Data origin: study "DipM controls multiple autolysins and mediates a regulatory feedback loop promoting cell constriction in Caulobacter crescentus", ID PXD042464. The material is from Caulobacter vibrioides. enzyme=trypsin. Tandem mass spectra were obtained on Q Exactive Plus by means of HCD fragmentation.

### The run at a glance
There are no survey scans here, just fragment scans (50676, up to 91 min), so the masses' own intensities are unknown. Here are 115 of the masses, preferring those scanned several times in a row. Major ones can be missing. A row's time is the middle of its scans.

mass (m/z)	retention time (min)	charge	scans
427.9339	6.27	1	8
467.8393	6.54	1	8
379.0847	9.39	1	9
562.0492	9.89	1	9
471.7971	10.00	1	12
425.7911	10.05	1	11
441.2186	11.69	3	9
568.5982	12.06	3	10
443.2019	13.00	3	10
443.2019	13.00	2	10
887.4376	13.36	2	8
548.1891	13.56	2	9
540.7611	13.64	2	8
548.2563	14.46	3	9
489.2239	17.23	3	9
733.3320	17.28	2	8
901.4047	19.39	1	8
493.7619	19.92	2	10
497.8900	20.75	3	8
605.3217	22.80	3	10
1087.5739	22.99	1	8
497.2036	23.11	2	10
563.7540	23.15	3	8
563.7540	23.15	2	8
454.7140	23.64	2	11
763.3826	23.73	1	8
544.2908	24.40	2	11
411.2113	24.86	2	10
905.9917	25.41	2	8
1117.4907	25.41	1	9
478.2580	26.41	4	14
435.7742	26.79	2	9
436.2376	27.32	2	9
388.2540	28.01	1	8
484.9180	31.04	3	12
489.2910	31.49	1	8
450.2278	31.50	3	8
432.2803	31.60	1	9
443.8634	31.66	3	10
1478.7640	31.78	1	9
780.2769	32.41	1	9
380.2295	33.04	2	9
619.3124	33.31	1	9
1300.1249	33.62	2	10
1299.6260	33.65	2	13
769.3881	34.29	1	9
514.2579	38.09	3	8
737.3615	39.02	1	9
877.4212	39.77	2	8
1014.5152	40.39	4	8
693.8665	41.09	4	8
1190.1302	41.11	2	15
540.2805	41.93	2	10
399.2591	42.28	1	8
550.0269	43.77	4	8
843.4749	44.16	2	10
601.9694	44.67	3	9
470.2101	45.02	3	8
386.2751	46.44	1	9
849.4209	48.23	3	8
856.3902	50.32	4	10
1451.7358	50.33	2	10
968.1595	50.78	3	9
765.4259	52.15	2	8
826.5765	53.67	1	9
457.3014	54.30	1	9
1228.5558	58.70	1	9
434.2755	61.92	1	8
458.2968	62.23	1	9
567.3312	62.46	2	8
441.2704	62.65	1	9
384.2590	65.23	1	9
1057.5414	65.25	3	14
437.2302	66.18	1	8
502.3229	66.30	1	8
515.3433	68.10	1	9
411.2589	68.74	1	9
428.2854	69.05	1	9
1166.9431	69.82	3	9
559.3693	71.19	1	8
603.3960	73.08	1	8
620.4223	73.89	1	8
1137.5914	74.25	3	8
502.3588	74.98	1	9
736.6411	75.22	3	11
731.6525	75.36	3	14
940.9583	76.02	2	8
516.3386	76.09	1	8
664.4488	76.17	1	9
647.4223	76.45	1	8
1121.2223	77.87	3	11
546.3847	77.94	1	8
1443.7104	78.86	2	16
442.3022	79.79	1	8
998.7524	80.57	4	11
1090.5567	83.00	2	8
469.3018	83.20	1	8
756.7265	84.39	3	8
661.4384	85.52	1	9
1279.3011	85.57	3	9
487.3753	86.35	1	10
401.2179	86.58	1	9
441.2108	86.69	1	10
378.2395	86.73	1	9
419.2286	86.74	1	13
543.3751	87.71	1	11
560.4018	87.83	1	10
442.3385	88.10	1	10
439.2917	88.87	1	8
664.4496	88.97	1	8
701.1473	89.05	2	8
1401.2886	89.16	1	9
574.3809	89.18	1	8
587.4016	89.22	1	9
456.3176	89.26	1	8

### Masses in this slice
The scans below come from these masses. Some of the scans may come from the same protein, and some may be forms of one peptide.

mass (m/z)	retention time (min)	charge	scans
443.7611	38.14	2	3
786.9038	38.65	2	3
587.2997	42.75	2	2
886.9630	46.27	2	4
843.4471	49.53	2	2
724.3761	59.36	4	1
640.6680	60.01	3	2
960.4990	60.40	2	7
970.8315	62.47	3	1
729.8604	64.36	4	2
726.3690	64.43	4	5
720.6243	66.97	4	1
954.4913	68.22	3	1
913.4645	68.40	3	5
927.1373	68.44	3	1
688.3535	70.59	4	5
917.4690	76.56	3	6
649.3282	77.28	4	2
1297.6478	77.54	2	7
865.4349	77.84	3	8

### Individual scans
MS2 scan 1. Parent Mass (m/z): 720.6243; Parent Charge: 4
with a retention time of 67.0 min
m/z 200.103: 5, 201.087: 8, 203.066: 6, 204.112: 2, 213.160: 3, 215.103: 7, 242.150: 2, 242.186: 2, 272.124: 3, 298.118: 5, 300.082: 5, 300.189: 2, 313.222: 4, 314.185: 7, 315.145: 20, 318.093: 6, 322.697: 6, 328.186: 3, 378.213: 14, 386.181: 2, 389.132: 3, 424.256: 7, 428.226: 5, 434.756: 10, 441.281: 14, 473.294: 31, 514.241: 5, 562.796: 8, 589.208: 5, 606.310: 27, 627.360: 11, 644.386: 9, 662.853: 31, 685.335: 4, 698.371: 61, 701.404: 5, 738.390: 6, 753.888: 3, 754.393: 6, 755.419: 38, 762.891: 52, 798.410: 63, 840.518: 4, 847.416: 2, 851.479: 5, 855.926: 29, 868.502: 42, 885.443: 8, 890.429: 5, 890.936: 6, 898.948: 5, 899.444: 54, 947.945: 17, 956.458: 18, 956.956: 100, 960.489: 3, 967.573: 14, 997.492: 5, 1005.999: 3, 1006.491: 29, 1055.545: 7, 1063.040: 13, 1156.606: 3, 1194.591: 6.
Fragment ions: y4 = 473.294, y6 = 701.404, y9++ = 562.796, y10++ = 606.310, y11++ = 662.853, y12++ = 698.371, y13++ = 762.891, y14++ = 798.410, y15++ = 855.926, y16++ = 899.444, y17++ = 956.956, y18++ = 1006.491, y19++ = 1063.040, b2 = 242.186, b3 = 313.222, b4 = 441.281, b5 = 627.360, b5++ = 314.185, b6 = 755.419, b6++ = 378.213, b7 = 868.502, b7++ = 434.756, b8 = 967.573, y8-NH3 = 960.489, y10-NH3 = 1194.591, y13-H2O++ = 753.888, y15-NH3++ = 847.416, y16-H2O++ = 890.429, y16-NH3++ = 890.936, y17-H2O++ = 947.945, y18-H2O++ = 997.492, b4-NH3 = 424.256, b6-NH3 = 738.390, b7-NH3 = 851.479, int. AQ = 200.103, int. AE = 201.087, int. DS = 203.066, int. LV = 213.160, int. VD = 215.103, int. QL = 242.150, int. AEA = 272.124, int. DSN[Deamidated]-H2O = 300.082, int. QW = 315.145, int. DSN[Deamidated] = 318.093, int. LVD = 328.186, int. AQW = 386.181, int. DSN[Deamidated]A = 389.132, int. WQL = 428.226, int. AQWQ = 514.241
Candidates:
1) KIAQWQLVDSN[Deamidated]AEALSFFELDAARR 99%

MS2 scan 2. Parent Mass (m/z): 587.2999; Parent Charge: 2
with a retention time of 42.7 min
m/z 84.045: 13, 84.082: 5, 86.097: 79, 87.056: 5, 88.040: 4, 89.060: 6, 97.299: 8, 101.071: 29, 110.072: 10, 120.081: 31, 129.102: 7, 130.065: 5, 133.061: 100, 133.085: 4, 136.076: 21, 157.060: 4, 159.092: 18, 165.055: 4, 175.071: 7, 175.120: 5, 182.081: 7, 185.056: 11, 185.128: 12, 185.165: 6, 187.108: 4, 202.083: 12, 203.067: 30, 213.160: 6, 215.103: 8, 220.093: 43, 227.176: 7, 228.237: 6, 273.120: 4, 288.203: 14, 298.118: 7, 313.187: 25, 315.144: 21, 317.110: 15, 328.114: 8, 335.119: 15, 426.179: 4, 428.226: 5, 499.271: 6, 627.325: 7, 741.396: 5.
Fragment ions: y1 = 133.061, y2 = 220.093, y3 = 335.119, b2 = 185.128, b3 = 313.187, b4 = 499.271, b5 = 627.325, y2-H2O = 202.083, y2-NH3 = 203.067, y3-H2O = 317.110, int. LV-CO = 185.165, int. VD-CO = 187.108, int. LV = 213.160, int. VD = 215.103, int. QW = 315.144, int. WQL = 428.226, imm. Q-NH3 = 84.045, imm. L/I = 86.097, imm. N = 87.056, imm. D = 88.040, imm. Q = 101.071, imm. W = 159.092
Candidates:
1) IAQWQLVDSN 99%

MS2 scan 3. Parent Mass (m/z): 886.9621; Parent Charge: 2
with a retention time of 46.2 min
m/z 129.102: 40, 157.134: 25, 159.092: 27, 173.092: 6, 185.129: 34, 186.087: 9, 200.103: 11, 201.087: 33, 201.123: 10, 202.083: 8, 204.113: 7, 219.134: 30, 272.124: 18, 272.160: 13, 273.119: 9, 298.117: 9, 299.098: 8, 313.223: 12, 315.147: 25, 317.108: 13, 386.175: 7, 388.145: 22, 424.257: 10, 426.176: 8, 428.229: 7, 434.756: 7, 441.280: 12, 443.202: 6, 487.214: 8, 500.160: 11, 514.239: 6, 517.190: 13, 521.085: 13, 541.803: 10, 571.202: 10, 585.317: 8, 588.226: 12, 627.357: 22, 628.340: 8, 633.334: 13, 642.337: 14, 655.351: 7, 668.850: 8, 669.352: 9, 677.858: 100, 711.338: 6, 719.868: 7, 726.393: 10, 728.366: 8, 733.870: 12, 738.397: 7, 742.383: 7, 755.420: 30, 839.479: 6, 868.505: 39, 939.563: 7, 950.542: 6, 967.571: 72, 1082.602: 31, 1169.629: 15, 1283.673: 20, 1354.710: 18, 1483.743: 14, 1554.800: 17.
Relative to scan 1, the neutral mass is about 1106.56 Da lighter. The peaks in common include that scan's b3, b4, b5, b6, b7 and b8.
Fragment ions: y2 = 219.134, b3 = 313.223, b4 = 441.280, b5 = 627.357, b6 = 755.420, b7 = 868.505, b8 = 967.571, b9 = 1082.602, b9++ = 541.803, b10 = 1169.629, b10++ = 585.317, b11 = 1283.673, b11++ = 642.337, b12 = 1354.710, b12++ = 677.858, b13 = 1483.743, b13++ = 742.383, b14 = 1554.800, y2-H2O = 201.123, y3-H2O = 272.160, b4-NH3 = 424.257, b6-NH3 = 738.397, b8-NH3 = 950.542, b11-H2O++ = 633.334, b12-H2O++ = 668.850, b12-NH3++ = 669.352, b13-NH3++ = 733.870, int. IA-CO = 157.134, int. AE-CO = 173.092, int. IA = 185.129, int. NA = 186.087, int. AQ = 200.103, int. AE = 201.087, int. SN = 202.083, int. AEA = 272.124, int. SNA = 273.119, int. DSN-H2O = 299.098, int. QW = 315.147, int. DSN = 317.108, int. DSNA = 388.145, int. WQL = 428.229, int. QWQ = 443.202, int. AQWQ = 514.239, imm. W = 159.092
Candidates:
1) KIAQWQLVDSNAEALS 99%

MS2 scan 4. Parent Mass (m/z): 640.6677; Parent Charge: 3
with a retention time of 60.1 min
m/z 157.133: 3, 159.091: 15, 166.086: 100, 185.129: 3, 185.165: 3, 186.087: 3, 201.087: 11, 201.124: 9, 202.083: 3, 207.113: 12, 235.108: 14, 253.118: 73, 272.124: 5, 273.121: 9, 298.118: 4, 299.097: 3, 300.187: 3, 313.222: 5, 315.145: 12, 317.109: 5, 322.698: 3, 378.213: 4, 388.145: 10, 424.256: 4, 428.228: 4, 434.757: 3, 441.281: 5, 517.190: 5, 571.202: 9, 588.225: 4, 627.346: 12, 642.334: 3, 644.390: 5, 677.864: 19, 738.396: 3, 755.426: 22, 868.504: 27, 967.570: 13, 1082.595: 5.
Relative to scan 3, this peptide measures about 147.07 Da heavier. Shared peaks include that scan's b3, b4, b6, b7, b8, b9, b11++ and b12++.
Fragment ions: y1 = 166.086, y2 = 253.118, b3 = 313.222, b4 = 441.281, b6 = 755.426, b6++ = 378.213, b7 = 868.504, b7++ = 434.757, b8 = 967.570, b9 = 1082.595, b11++ = 642.334, b12++ = 677.864, y2-H2O = 235.108, b4-NH3 = 424.256, b6-NH3 = 738.396, int. IA-CO = 157.133, int. IA = 185.129, int. NA = 186.087, int. AE = 201.087, int. LS = 201.124, int. SN = 202.083, int. AEA = 272.124, int. SNA = 273.121, int. DSN-H2O = 299.097, int. QW = 315.145, int. DSN = 317.109, int. DSNA = 388.145, int. WQL = 428.228, imm. W = 159.091
Candidates:
1) KIAQWQLVDSNAEALSF 99%

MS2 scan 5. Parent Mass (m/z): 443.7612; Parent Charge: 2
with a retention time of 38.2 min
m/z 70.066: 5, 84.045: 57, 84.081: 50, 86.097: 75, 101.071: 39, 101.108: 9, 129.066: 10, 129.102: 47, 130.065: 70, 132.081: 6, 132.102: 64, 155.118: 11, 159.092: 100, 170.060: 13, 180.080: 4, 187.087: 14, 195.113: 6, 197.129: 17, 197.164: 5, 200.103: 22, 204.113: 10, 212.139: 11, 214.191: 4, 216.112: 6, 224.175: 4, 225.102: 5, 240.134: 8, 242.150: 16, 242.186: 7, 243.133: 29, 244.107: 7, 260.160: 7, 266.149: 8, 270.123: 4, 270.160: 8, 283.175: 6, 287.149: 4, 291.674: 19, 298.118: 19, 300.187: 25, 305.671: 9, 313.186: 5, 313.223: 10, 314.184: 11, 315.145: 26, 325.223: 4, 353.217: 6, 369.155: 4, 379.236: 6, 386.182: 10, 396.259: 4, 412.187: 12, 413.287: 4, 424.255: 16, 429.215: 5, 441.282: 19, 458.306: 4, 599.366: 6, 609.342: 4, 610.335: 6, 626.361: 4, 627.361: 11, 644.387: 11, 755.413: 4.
Compared with scan 3, this peptide measures about 886.40 Da lighter. Recurring here: that scan's b3, b4, b5 and b6.
Fragment ions: y1 = 132.102, y2 = 260.160, b2 = 242.186, b3 = 313.223, b4 = 441.282, b5 = 627.361, b5++ = 314.184, b6 = 755.413, y2-H2O = 242.150, y2-NH3 = 243.133, y3-NH3 = 429.215, b2-H2O = 224.175, b4-NH3 = 424.255, b4-H2O++ = 212.139, b5-NH3 = 610.335, b5-NH3++ = 305.671, a1 = 101.108, a2 = 214.191, a4 = 413.287, a5 = 599.366, int. IAQ = 313.186, int. AQW = 386.182, imm. Q-NH3 = 84.045, imm. K-NH3 = 84.081, imm. L/I = 86.097, imm. Q = 101.071, imm. W = 159.092
Candidates:
1) KIAQWQL 98%

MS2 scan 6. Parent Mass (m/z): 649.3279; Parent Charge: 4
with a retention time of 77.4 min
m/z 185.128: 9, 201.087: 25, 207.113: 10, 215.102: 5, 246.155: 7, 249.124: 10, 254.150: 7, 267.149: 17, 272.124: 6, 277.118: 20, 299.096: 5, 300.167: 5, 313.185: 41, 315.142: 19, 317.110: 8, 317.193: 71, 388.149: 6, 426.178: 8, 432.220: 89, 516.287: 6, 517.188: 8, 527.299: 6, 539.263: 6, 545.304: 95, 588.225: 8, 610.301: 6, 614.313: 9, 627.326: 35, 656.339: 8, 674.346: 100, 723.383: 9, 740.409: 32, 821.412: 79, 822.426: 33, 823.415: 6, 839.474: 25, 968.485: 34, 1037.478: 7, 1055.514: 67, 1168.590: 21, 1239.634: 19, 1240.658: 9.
Compared with scan 2, this peptide measures about 1420.70 Da heavier. Recurring here: scan 2's b2, b3 and b5.
Fragment ions: y2 = 246.155, y3 = 317.193, y4 = 432.220, y5 = 545.304, y6 = 674.346, y7 = 821.412, y8 = 968.485, y9 = 1055.514, y10 = 1168.590, y11 = 1239.634, b2 = 185.128, b3 = 313.185, b5 = 627.326, b6 = 740.409, b7 = 839.474, y3-NH3 = 300.167, y5-H2O = 527.299, y6-H2O = 656.339, b5-NH3 = 610.301, b6-NH3 = 723.383, int. AE = 201.087, int. VD = 215.102, int. FE-CO = 249.124, int. AEA = 272.124, int. FE = 277.118, int. DSN-H2O = 299.096, int. QW = 315.142, int. DSN = 317.110, int. DSNA = 388.149
Candidates:
1) IAQWQLVDSNAEALSFFELDAAR 99%

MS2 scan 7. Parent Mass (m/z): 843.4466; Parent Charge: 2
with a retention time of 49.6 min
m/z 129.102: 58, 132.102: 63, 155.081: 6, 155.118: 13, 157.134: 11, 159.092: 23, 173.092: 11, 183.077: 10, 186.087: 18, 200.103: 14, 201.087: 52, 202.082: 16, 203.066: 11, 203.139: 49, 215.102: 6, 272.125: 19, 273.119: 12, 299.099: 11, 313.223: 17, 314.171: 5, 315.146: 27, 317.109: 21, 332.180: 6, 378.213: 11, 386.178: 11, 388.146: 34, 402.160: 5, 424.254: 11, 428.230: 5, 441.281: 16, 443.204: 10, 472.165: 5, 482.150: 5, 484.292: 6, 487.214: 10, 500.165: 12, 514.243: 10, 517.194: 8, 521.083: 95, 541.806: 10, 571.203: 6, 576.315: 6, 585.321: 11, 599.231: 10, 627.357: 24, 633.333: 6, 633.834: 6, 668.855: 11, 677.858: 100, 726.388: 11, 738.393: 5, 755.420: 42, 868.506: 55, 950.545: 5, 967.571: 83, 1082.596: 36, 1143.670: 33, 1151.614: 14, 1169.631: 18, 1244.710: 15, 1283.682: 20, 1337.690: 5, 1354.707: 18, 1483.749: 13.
Relative to scan 3, this peptide measures about 87.03 Da lighter. The peaks in common include that scan's b9, b9++, b10, b10++, b11, b12, b12++ and b13. Shifted by that mass: scan 3's y2 to 132.102 (y1 here).
Fragment ions: y1 = 132.102, y2 = 203.139, y3 = 332.180, b3 = 313.223, b4 = 441.281, b5 = 627.357, b6 = 755.420, b7 = 868.506, b8 = 967.571, b8++ = 484.292, b9 = 1082.596, b9++ = 541.806, b10 = 1169.631, b10++ = 585.321, b11 = 1283.682, b12 = 1354.707, b12++ = 677.858, b13 = 1483.749, y3-H2O = 314.171, b4-NH3 = 424.254, b6-NH3 = 738.393, b8-NH3 = 950.545, b10-H2O = 1151.614, b10-H2O++ = 576.315, b11-H2O++ = 633.333, b11-NH3++ = 633.834, b12-NH3 = 1337.690, b12-H2O++ = 668.855, int. AE-CO = 173.092, int. AE-H2O = 183.077, int. NA = 186.087, int. AQ = 200.103, int. AE = 201.087, int. SN = 202.082, int. DS = 203.066, int. VD = 215.102, int. AEA = 272.125, int. SNA = 273.119, int. DSN-H2O = 299.099, int. QW = 315.146, int. DSN = 317.109, int. DSNA = 388.146, int. SNAE = 402.160, int. WQL = 428.230, int. QWQ = 443.204, int. AQWQ = 514.243, imm. W = 159.092
Candidates:
1) KIAQWQLVDSNAEAL 99%

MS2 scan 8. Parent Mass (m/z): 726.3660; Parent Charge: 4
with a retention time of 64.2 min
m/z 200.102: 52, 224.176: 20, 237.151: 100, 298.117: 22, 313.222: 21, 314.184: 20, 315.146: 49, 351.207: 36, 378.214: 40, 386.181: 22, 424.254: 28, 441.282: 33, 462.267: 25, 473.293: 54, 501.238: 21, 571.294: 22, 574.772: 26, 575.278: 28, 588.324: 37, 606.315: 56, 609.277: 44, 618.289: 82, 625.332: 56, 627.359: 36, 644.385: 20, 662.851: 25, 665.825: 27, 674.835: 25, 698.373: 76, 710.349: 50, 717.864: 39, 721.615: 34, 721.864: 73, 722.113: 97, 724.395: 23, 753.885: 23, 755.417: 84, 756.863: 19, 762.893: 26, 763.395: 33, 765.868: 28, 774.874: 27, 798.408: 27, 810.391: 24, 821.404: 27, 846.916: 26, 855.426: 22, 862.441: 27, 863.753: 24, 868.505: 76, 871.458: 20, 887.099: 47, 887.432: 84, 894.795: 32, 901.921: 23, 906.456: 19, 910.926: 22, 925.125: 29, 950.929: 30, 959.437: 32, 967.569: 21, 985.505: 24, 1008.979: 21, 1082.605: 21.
Against scan 1, the neutral mass is about 22.97 Da heavier. The peaks in common include scan 1's b4, b5, b5++, b6, b6++, b7, b8 and y4. Shifted by that mass, divided by the ion's charge: that scan's y16++ to 910.926.
Fragment ions: y4 = 473.293, y4++ = 237.151, y5 = 588.324, y6++ = 351.207, y8++ = 501.238, y9++ = 574.772, y10++ = 618.289, y11++ = 674.835, y12++ = 710.349, y13++ = 774.874, y14++ = 810.391, y16++ = 910.926, y21+++ = 821.404, b3 = 313.222, b4 = 441.282, b5 = 627.359, b5++ = 314.184, b6 = 755.417, b6++ = 378.214, b7 = 868.505, b8 = 967.569, b9 = 1082.605, y5-NH3 = 571.294, y10-H2O++ = 609.277, y11-H2O++ = 665.825, y13-H2O++ = 765.868, y16-H2O++ = 901.921, y17-H2O++ = 959.437, y18-H2O++ = 1008.979, b2-H2O = 224.176, b4-NH3 = 424.254, precursor-H2O++++ = 721.864, precursor-NH3++++ = 722.113, int. AQ = 200.102, int. QW = 315.146, int. AQW = 386.181, y9++ isotope = 575.278
Candidates:
1) KIAQWQLVDSNAEALSFFELDAARR, carrying an aluminium ion in place of three protons (+23.958 Da) at an undetermined site 90%

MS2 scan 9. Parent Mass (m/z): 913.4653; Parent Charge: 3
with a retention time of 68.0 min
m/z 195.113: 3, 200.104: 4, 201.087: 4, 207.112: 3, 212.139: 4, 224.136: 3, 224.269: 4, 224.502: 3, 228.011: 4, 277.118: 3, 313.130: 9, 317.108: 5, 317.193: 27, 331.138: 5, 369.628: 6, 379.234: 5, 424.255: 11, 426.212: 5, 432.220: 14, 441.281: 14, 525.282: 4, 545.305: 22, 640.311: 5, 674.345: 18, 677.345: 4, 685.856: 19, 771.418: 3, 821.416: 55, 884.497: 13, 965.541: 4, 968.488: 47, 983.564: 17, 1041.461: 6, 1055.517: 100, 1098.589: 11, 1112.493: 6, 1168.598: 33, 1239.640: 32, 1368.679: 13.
Relative to scan 6, this peptide measures about 144.09 Da heavier. Recurring here: scan 6's y4, y5, y6, y7, y8, y9, y10 and y11. Moved by the same mass: scan 6's b5 to 771.418 (b6 here), b6 to 884.497 (b7 here), b7 to 983.564 (b8 here).
Fragment ions: y3 = 317.193, y4 = 432.220, y5 = 545.305, y6 = 674.345, y7 = 821.416, y8 = 968.488, y9 = 1055.517, y10 = 1168.598, y11 = 1239.640, y12 = 1368.679, b4 = 441.281, b6 = 771.418, b7 = 884.497, b8 = 983.564, b9 = 1098.589, b12++ = 685.856, b4-NH3 = 424.255, b4-H2O++ = 212.139, b12-NH3++ = 677.345, int. AQ = 200.104, int. AE = 201.087, int. FE = 277.118, int. DSN = 317.108, int. QW[Oxidation] = 331.138
Candidates:
1) KIAQW[Oxidation]QLVDSNAEALSFFELDAAR 75%
2) none of these 25%

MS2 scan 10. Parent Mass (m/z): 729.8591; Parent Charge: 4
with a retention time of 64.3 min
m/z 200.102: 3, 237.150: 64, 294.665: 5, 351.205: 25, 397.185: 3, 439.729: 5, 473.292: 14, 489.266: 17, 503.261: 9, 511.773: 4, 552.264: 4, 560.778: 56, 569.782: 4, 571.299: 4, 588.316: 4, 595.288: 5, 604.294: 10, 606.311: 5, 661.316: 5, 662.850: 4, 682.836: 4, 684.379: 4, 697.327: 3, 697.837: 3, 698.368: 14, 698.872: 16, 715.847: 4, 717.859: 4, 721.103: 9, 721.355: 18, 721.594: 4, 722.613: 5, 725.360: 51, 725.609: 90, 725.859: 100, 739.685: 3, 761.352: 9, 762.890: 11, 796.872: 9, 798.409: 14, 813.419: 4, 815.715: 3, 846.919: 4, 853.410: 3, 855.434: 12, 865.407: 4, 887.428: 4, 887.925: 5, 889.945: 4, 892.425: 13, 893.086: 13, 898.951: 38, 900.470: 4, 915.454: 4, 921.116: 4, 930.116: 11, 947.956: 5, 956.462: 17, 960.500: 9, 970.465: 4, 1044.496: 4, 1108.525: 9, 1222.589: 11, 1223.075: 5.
Fragment ions: none made
Candidates: none found

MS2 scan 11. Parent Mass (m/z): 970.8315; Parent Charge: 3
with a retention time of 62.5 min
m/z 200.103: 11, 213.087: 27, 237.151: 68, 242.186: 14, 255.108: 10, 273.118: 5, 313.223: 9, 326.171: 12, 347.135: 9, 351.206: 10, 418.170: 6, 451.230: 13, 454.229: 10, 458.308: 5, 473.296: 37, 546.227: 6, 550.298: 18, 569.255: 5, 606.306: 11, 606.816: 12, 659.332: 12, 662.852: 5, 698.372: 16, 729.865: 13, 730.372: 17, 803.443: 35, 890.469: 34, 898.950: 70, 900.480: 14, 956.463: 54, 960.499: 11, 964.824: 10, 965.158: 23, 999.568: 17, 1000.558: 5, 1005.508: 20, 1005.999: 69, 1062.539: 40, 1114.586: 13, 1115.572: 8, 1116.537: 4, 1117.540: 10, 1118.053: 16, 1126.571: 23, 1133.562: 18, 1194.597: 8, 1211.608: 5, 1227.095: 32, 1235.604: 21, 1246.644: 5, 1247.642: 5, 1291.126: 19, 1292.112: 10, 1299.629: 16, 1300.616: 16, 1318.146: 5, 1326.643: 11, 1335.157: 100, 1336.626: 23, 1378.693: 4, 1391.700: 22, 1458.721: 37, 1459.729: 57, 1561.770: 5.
Relative to scan 8, the neutral mass is about 8.04 Da heavier. Recurring here: scan 8's b3, y4, y4++ and y6++.
Fragment ions: y4 = 473.296, y4++ = 237.151, y6++ = 351.206, y10 = 1211.608, y10++ = 606.306, y11++ = 662.852, y12++ = 698.372, y16++ = 898.950, y17++ = 956.463, y18++ = 1005.999, y19++ = 1062.539, y20++ = 1126.571, y21++ = 1235.604, y22++ = 1299.629, y23++ = 1335.157, y24++ = 1391.700, b2 = 242.186, b3 = 313.223, b8 = 999.568, b9 = 1114.586, y8-NH3 = 960.499, y10-NH3 = 1194.597, y12-NH3 = 1378.693, y20-NH3++ = 1118.053, y21-NH3++ = 1227.095, y22-NH3++ = 1291.126, y23-NH3++ = 1326.643, precursor-H2O+++ = 964.824, precursor-NH3+++ = 965.158, int. AQ = 200.103, int. SNA-H2O = 255.108, int. SNA = 273.118, int. QW[Dioxidation] = 347.135, int. AQW[Dioxidation] = 418.170, int. AQW[Dioxidation]Q = 546.227
Candidates:
1) KIAQW[Dioxidation]QLVDSNAEALSFFELDAARR 90%

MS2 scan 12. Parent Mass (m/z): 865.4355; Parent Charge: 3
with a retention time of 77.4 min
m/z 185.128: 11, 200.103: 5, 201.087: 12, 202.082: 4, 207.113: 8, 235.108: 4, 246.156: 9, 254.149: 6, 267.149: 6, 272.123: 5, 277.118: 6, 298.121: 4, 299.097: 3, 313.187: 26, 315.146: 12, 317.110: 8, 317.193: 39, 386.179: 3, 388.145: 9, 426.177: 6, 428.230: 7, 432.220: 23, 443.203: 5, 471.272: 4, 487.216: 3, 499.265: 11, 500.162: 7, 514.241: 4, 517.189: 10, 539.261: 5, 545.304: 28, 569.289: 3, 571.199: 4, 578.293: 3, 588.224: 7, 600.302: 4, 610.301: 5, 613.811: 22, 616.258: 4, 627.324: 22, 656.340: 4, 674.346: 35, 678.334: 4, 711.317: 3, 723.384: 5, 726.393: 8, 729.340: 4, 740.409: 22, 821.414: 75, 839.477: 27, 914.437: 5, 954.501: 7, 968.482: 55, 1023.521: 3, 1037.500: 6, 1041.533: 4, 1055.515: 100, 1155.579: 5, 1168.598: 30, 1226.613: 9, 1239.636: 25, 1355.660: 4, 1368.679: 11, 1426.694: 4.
The same neutral mass as scan 6, at another charge and at about the same time. The peaks in common include that scan's y4, y5, y6, y7, y8, y9, y10 and y11.
Fragment ions: y2 = 246.156, y3 = 317.193, y4 = 432.220, y5 = 545.304, y6 = 674.346, y7 = 821.414, y8 = 968.482, y9 = 1055.515, y10 = 1168.598, y11 = 1239.636, y12 = 1368.679, b2 = 185.128, b3 = 313.187, b4 = 499.265, b5 = 627.324, b6 = 740.409, b7 = 839.477, b8 = 954.501, b9 = 1041.533, b10 = 1155.579, b11 = 1226.613, b12 = 1355.660, b13 = 1426.694, y6-H2O = 656.340, y9-H2O = 1037.500, b5-NH3 = 610.301, b6-NH3 = 723.384, b9-H2O = 1023.521, a4 = 471.272, int. AQ = 200.103, int. AE = 201.087, int. SN = 202.082, int. SF-CO = 207.113, int. SF = 235.108, int. AEA = 272.123, int. FE = 277.118, int. DSN-H2O = 299.097, int. QW = 315.146, int. DSN = 317.110, int. AQW = 386.179, int. DSNA = 388.145, int. WQL = 428.230, int. QWQ = 443.203, int. AQWQ = 514.241
Candidates:
1) IAQWQLVDSNAEALSFFELDAAR 99%

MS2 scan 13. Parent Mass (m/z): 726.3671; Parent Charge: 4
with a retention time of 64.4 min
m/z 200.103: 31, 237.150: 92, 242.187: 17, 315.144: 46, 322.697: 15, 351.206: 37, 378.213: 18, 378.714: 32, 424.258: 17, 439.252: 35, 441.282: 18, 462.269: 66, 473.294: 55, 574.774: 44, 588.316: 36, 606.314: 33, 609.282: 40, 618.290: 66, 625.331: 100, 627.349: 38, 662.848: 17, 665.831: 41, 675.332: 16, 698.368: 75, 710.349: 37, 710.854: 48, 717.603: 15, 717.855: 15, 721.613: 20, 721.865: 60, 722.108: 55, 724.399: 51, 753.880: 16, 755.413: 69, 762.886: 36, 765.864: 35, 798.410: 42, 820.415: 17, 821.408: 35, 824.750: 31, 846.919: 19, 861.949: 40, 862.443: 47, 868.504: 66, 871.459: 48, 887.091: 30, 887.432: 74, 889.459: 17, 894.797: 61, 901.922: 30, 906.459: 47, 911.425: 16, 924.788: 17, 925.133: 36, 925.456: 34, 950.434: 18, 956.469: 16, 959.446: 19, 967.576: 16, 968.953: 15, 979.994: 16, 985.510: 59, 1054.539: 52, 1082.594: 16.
Same precursor as scan 8 and at about the same time. A modification may sit on another residue here, which would move the fragments between the two sites. The peaks in common include that scan's b6++, b7, b8, y4, y4++, y5, y6++ and y21+++.
Fragment ions: y4 = 473.294, y4++ = 237.150, y5 = 588.316, y6++ = 351.206, y10++ = 606.314, y11++ = 662.848, y12++ = 698.368, y13++ = 762.886, y14++ = 798.410, y21+++ = 821.408, y24+++ = 925.456, b2 = 242.187, b4 = 441.282, b6 = 755.413, b6++ = 378.213, b7 = 868.504, b8 = 967.576, y13-H2O++ = 753.880, y15-NH3++ = 846.919, y17-H2O++ = 959.446, b4-NH3 = 424.258, precursor-H2O++++ = 721.865, precursor-NH3++++ = 722.108
Candidates:
1) KIAQWQLVDSNAEALSFFELDAARR and an aluminium ion in place of three protons (+23.958 Da), position not fixed by the fragments 90%

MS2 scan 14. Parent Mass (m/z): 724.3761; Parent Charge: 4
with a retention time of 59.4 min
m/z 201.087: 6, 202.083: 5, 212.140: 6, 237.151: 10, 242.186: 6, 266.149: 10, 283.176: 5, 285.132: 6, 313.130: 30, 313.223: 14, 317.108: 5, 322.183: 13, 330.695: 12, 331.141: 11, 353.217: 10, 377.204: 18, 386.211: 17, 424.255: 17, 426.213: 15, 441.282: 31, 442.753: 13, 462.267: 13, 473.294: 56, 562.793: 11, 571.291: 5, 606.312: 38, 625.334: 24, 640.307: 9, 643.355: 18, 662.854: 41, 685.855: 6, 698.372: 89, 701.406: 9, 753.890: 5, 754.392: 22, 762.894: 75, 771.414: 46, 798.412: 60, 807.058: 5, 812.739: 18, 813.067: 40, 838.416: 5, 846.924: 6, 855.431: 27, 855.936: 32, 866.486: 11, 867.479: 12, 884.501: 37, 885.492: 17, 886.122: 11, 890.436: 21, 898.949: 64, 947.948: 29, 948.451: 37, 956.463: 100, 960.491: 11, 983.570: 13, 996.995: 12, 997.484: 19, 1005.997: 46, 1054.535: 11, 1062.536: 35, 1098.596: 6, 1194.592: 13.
Against scan 8, this peptide measures about 7.96 Da lighter. The peaks in common include that scan's b3, b4, y4 and y4++.
Fragment ions: y4 = 473.294, y4++ = 237.151, y6 = 701.406, y9++ = 562.793, y10++ = 606.312, y11++ = 662.854, y12++ = 698.372, y13++ = 762.894, y14++ = 798.412, y15++ = 855.431, y16++ = 898.949, y17++ = 956.463, y18++ = 1005.997, y19++ = 1062.536, b2 = 242.186, b3 = 313.223, b4 = 441.282, b5 = 643.355, b5++ = 322.183, b6 = 771.414, b6++ = 386.211, b7 = 884.501, b7++ = 442.753, b8 = 983.570, b9 = 1098.596, b12++ = 685.855, y5-NH3 = 571.291, y8-NH3 = 960.491, y10-NH3 = 1194.592, y13-H2O++ = 753.890, y15-NH3++ = 846.924, y16-NH3++ = 890.436, y17-NH3++ = 947.948, y18-H2O++ = 996.995, y18-NH3++ = 997.484, b4-NH3 = 424.255, b4-H2O++ = 212.140, b6-NH3 = 754.392, b6-H2O++ = 377.204, b7-H2O = 866.486, b7-NH3 = 867.479, int. AE = 201.087, int. SN = 202.083, int. DSN = 317.108, int. QW[Oxidation] = 331.141, y15++ isotope = 855.936, y17-NH3++ isotope = 948.451
Candidates:
1) KIAQW[Oxidation]QLVDSNAEALSFFELDAARR 90%

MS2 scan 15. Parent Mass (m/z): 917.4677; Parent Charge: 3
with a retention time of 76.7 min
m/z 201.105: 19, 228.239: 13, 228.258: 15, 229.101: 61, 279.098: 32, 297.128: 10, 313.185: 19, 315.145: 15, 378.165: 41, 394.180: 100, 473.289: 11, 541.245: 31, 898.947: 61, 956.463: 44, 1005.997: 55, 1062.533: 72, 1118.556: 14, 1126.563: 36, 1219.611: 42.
Relative to scan 14, the neutral mass is about 144.09 Da lighter. Recurring here: that scan's y4, y16++, y17++, y18++ and y19++.
Fragment ions: y4 = 473.289, y16++ = 898.947, y17++ = 956.463, y18++ = 1005.997, y19++ = 1062.533, y20++ = 1126.563, y21++ = 1219.611, b3 = 313.185, int. QW = 315.145
Candidates:
1) IAQWQLVDSNAEALSFFELDAARR 90%

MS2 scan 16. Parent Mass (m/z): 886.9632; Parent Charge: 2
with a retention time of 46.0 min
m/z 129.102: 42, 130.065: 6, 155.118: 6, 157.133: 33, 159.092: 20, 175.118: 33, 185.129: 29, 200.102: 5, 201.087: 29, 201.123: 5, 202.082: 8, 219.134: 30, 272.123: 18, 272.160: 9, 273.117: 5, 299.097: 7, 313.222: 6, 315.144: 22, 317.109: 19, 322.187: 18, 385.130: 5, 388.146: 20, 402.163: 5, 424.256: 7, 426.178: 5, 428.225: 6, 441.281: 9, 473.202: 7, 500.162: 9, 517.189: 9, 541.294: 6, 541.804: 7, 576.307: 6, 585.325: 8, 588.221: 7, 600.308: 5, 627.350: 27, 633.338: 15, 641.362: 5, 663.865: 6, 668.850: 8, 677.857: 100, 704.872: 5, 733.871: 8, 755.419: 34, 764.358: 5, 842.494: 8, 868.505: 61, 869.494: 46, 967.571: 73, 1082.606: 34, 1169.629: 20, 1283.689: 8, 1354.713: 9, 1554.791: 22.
The same precursor as scan 3 and at about the same time. Shared peaks include scan 3's b9, b9++, b10, b10++, b12, b12++, b14 and y2.
Fragment ions: y2 = 219.134, b3 = 313.222, b4 = 441.281, b6 = 755.419, b7 = 868.505, b8 = 967.571, b9 = 1082.606, b9++ = 541.804, b10 = 1169.629, b10++ = 585.325, b12 = 1354.713, b12++ = 677.857, b14 = 1554.791, y2-H2O = 201.123, y3-H2O = 272.160, b4-NH3 = 424.256, b10-H2O++ = 576.307, b11-H2O++ = 633.338, b12-H2O++ = 668.850, b13-NH3++ = 733.871, int. IA-CO = 157.133, int. IA = 185.129, int. AQ = 200.102, int. AE = 201.087, int. SN = 202.082, int. AEA = 272.123, int. SNA = 273.117, int. DSN-H2O = 299.097, int. QW = 315.144, int. DSN = 317.109, int. DSNA = 388.146, int. SNAE = 402.163, int. WQL = 428.225, imm. W = 159.092
Candidates:
1) KIAQWQLVDSNAEALS 99%

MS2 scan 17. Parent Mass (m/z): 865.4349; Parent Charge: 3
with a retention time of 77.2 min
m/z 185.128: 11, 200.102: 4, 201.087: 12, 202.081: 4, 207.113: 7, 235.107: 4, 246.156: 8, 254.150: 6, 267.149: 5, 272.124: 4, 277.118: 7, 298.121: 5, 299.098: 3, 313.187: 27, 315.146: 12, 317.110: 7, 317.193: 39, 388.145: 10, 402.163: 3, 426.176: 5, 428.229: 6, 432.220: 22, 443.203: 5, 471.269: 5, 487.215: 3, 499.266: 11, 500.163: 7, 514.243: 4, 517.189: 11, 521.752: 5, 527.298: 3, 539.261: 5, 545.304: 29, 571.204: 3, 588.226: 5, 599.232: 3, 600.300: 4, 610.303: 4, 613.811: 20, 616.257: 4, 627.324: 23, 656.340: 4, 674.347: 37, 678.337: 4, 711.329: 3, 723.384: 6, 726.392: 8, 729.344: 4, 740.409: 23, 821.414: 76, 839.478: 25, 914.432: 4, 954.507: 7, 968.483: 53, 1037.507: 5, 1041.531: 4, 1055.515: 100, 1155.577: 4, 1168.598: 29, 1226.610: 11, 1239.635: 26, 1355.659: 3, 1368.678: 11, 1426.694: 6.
Same neutral mass as scan 6, at another charge and at about the same time. Recurring here: scan 6's y4, y5, y6, y7, y8, y9, y10 and y11.
Fragment ions: y2 = 246.156, y3 = 317.193, y4 = 432.220, y5 = 545.304, y6 = 674.347, y7 = 821.414, y8 = 968.483, y9 = 1055.515, y10 = 1168.598, y11 = 1239.635, y12 = 1368.678, b2 = 185.128, b3 = 313.187, b4 = 499.266, b5 = 627.324, b6 = 740.409, b7 = 839.478, b8 = 954.507, b9 = 1041.531, b10 = 1155.577, b11 = 1226.610, b12 = 1355.659, b13 = 1426.694, y5-H2O = 527.298, y6-H2O = 656.340, y9-H2O = 1037.507, b5-NH3 = 610.303, b6-NH3 = 723.384, a4 = 471.269, int. AQ = 200.102, int. AE = 201.087, int. SN = 202.081, int. SF-CO = 207.113, int. SF = 235.107, int. AEA = 272.124, int. FE = 277.118, int. DSN-H2O = 299.098, int. QW = 315.146, int. DSN = 317.110, int. DSNA = 388.145, int. SNAE = 402.163, int. WQL = 428.229, int. QWQ = 443.203, int. AQWQ = 514.243
Candidates:
1) IAQWQLVDSNAEALSFFELDAAR 99%

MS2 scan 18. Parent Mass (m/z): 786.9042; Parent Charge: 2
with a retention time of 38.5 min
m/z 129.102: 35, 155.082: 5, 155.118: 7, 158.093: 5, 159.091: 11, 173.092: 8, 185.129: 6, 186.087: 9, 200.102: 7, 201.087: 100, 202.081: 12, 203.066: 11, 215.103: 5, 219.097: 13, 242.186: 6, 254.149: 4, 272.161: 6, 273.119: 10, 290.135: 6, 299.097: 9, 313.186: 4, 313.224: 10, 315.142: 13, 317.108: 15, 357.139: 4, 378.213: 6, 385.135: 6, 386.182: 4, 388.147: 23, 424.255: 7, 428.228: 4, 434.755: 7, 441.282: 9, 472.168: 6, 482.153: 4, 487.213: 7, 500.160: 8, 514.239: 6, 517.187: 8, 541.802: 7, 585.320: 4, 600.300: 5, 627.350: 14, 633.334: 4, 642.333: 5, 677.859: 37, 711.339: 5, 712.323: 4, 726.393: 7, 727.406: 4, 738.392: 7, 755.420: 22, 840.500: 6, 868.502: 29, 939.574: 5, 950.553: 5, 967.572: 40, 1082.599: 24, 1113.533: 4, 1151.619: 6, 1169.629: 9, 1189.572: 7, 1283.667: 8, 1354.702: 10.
Relative to scan 7, this peptide measures about 113.08 Da lighter. Recurring here: scan 7's b8, b9, b9++, b10, b10++, b11, b12 and b12++. Shifted by that mass: that scan's y3 to 219.097 (y2 here).
Fragment ions: y2 = 219.097, y3 = 290.135, b2 = 242.186, b3 = 313.224, b4 = 441.282, b6 = 755.420, b7 = 868.502, b7++ = 434.755, b8 = 967.572, b9 = 1082.599, b9++ = 541.802, b10 = 1169.629, b10++ = 585.320, b11 = 1283.667, b12 = 1354.702, b12++ = 677.859, y2-H2O = 201.087, b4-NH3 = 424.255, b6-NH3 = 738.392, b8-NH3 = 950.553, b10-H2O = 1151.619, b11-H2O++ = 633.334, a8 = 939.574, int. NA-CO = 158.093, int. IA = 185.129, int. NA = 186.087, int. AQ = 200.102, int. SN = 202.081, int. DS = 203.066, int. VD = 215.103, int. SNA = 273.119, int. DSN-H2O = 299.097, int. IAQ = 313.186, int. QW = 315.142, int. DSN = 317.108, int. AQW = 386.182, int. DSNA = 388.147, int. WQL = 428.228, int. AQWQ = 514.239, imm. W = 159.091
Candidates:
1) KIAQWQLVDSNAEA 99%

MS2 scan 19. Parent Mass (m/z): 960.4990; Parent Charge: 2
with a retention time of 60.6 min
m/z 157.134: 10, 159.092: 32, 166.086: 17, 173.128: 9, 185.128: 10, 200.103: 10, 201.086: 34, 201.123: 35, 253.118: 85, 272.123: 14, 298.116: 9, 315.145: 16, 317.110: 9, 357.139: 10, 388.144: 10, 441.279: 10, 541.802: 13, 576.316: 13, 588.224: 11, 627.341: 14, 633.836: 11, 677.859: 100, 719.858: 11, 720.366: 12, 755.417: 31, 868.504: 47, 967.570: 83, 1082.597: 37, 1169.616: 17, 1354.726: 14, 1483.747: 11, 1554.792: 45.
The same neutral mass as scan 4, at another charge and at about the same time. Shared peaks include scan 4's b4, b6, b7, b8, b9, b12++, y1 and y2.
Fragment ions: y1 = 166.086, y2 = 253.118, b4 = 441.279, b6 = 755.417, b7 = 868.504, b8 = 967.570, b9 = 1082.597, b9++ = 541.802, b10 = 1169.616, b12++ = 677.859, b13 = 1483.747, b14 = 1554.792, b10-H2O++ = 576.316, int. IA-CO = 157.134, int. LS-CO = 173.128, int. IA = 185.128, int. AQ = 200.103, int. AE = 201.086, int. LS = 201.123, int. AEA = 272.123, int. QW = 315.145, int. DSN = 317.110, int. DSNA = 388.144, imm. W = 159.092
Candidates:
1) KIAQWQLVDSNAEALSF 99%

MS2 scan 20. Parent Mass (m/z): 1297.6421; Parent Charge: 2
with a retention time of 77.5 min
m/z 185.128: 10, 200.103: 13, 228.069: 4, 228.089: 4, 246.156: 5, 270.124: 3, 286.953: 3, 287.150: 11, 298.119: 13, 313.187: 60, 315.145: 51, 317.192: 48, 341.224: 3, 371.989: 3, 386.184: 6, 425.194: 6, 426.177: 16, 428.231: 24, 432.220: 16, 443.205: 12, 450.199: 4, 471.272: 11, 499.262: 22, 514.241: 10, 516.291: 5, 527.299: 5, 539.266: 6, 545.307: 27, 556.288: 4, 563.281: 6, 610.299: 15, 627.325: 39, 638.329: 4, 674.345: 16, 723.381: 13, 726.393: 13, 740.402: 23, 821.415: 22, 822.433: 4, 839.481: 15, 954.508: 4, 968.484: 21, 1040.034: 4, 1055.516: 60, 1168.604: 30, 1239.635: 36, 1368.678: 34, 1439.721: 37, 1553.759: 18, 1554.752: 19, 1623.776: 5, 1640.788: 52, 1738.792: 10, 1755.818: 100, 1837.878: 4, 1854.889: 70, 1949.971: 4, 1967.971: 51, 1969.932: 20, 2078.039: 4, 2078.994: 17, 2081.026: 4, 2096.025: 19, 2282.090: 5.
Same neutral mass as scan 6, at another charge and at about the same time. Shared peaks include scan 6's y4, y5, y6, y7, y8, y9, y10 and y11.
Fragment ions: y2 = 246.156, y3 = 317.192, y4 = 432.220, y5 = 545.307, y6 = 674.345, y7 = 821.415, y8 = 968.484, y9 = 1055.516, y10 = 1168.604, y11 = 1239.635, y12 = 1368.678, y13 = 1439.721, y14 = 1553.759, y15 = 1640.788, y16 = 1755.818, y17 = 1854.889, y18 = 1967.971, y19 = 2096.025, y20 = 2282.090, b2 = 185.128, b3 = 313.187, b4 = 499.262, b5 = 627.325, b6 = 740.402, b7 = 839.481, b8 = 954.508, y5-H2O = 527.299, y15-NH3 = 1623.776, y16-NH3 = 1738.792, y17-NH3 = 1837.878, y18-H2O = 1949.971, y19-H2O = 2078.039, y19-NH3 = 2078.994, b5-NH3 = 610.299, b6-NH3 = 723.381, a4 = 471.272, int. AQ = 200.103, int. QW-CO = 287.150, int. QW = 315.145, int. AQW = 386.184, int. WQL = 428.231, int. QWQ = 443.205, int. AQWQ = 514.241, int. QWQL = 556.288, y14 isotope = 1554.752
Candidates:
1) IAQWQLVDSNAEALSFFELDAAR 90%

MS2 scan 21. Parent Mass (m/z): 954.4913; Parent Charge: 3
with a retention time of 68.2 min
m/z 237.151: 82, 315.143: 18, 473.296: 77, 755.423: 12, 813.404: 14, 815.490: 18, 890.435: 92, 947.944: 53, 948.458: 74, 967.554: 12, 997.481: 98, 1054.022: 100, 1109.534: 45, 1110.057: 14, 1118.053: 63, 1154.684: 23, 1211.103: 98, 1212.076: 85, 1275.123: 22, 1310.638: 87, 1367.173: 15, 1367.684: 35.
Fragment ions: y4 = 473.296, y4++ = 237.151, y16++ = 890.435, y17++ = 947.944, y18++ = 997.481, y19++ = 1054.022, y20++ = 1118.053, y21++ = 1211.103, y22++ = 1275.123, y23++ = 1310.638, y24++ = 1367.173, b6 = 755.423, y20-NH3++ = 1109.534, int. QW = 315.143, y24++ isotope = 1367.684
Candidates:
1) KIAQWQLVDSN[Ammonia-loss]AEALSFFELDAARR 30%
2) none of these 70%

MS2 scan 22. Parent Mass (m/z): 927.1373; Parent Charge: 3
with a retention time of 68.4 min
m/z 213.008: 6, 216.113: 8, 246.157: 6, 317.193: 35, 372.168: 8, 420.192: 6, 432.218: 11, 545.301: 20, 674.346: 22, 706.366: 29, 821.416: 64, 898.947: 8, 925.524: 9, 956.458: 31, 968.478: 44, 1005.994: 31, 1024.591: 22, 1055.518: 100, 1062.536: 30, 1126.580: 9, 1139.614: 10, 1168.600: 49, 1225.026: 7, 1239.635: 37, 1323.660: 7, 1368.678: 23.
Relative to scan 12, the neutral mass is about 185.11 Da heavier. Recurring here: that scan's y5, y6, y7, y8, y9, y10, y11 and y12. Moved by the same mass: that scan's b6 to 925.524 (b7 here), b7 to 1024.591 (b8 here), b8 to 1139.614 (b9 here).
Fragment ions: y2 = 246.157, y3 = 317.193, y4 = 432.218, y5 = 545.301, y6 = 674.346, y7 = 821.416, y8 = 968.478, y9 = 1055.518, y10 = 1168.600, y11 = 1239.635, y12 = 1368.678, b7 = 925.524, b8 = 1024.591, b9 = 1139.614, b12++ = 706.366, b11-NH3 = 1323.660
Candidates:
1) [Carbamidomethyl]-KIAQWQLVDSNAEALSFFELDAAR 70%
2) none of these 30%

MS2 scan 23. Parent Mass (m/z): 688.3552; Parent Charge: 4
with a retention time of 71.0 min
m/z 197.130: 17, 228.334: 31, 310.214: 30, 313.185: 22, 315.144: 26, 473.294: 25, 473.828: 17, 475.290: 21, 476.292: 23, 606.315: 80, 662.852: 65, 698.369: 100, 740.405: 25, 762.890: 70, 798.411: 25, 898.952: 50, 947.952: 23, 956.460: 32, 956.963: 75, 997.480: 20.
Same neutral mass as scan 15, at another charge, but 6 min earlier. Recurring here: that scan's b3, y4, y16++ and y17++.
Fragment ions: y4 = 473.294, y10++ = 606.315, y11++ = 662.852, y12++ = 698.369, y13++ = 762.890, y14++ = 798.411, y16++ = 898.952, y17++ = 956.460, b3 = 313.185, b6 = 740.405, y17-NH3++ = 947.952, y18-NH3++ = 997.480, int. QW = 315.144
Candidates:
1) IAQWQLVDSNAEALSFFELDAARR 90%

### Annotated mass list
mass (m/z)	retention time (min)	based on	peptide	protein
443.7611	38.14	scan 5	KIAQWQL	sdpA
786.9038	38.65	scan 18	KIAQWQLVDSNAEA	sdpA
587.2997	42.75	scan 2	IAQWQLVDSN	sdpA
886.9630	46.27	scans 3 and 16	KIAQWQLVDSNAEALS	sdpA
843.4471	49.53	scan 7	KIAQWQLVDSNAEAL	sdpA
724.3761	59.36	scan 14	KIAQW[Oxidation]QLVDSNAEALSFFELDAARR	sdpA
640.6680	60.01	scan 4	KIAQWQLVDSNAEALSF	sdpA
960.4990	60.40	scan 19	KIAQWQLVDSNAEALSF	sdpA
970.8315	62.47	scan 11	KIAQW[Dioxidation]QLVDSNAEALSFFELDAARR	sdpA
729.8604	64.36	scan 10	not assigned	-
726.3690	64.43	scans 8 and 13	KIAQWQLVDSNAEALSFFELDAARR, carrying an aluminium ion in place of three protons (+23.958 Da) at an undetermined site	sdpA
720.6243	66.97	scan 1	KIAQWQLVDSN[Deamidated]AEALSFFELDAARR	sdpA
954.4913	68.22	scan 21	KIAQWQLVDSN[Ammonia-loss]AEALSFFELDAARR (only a guess)	sdpA, if the peptide is right
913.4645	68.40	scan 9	KIAQW[Oxidation]QLVDSNAEALSFFELDAAR (uncertain)	sdpA, if the peptide is right
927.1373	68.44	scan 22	[Carbamidomethyl]-KIAQWQLVDSNAEALSFFELDAAR (uncertain)	sdpA, if the peptide is right
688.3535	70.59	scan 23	IAQWQLVDSNAEALSFFELDAARR	sdpA
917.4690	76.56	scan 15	IAQWQLVDSNAEALSFFELDAARR	sdpA
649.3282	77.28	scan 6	IAQWQLVDSNAEALSFFELDAAR	sdpA
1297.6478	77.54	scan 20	IAQWQLVDSNAEALSFFELDAAR	sdpA
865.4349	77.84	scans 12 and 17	IAQWQLVDSNAEALSFFELDAAR	sdpA

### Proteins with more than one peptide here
- Scans 1, 2, 3, 4, 5, 6, 7, 8, 11, 12, 13, 14, 15, 16, 17, 18, 19, 20 and 23: 9 peptides of Soluble lytic murein transglycosylase SdpA (sdpA, A0A0H3C7P1). These scans cover residues 88-112 of its 699 residues. Scans 9, 21 and 22 may belong here too.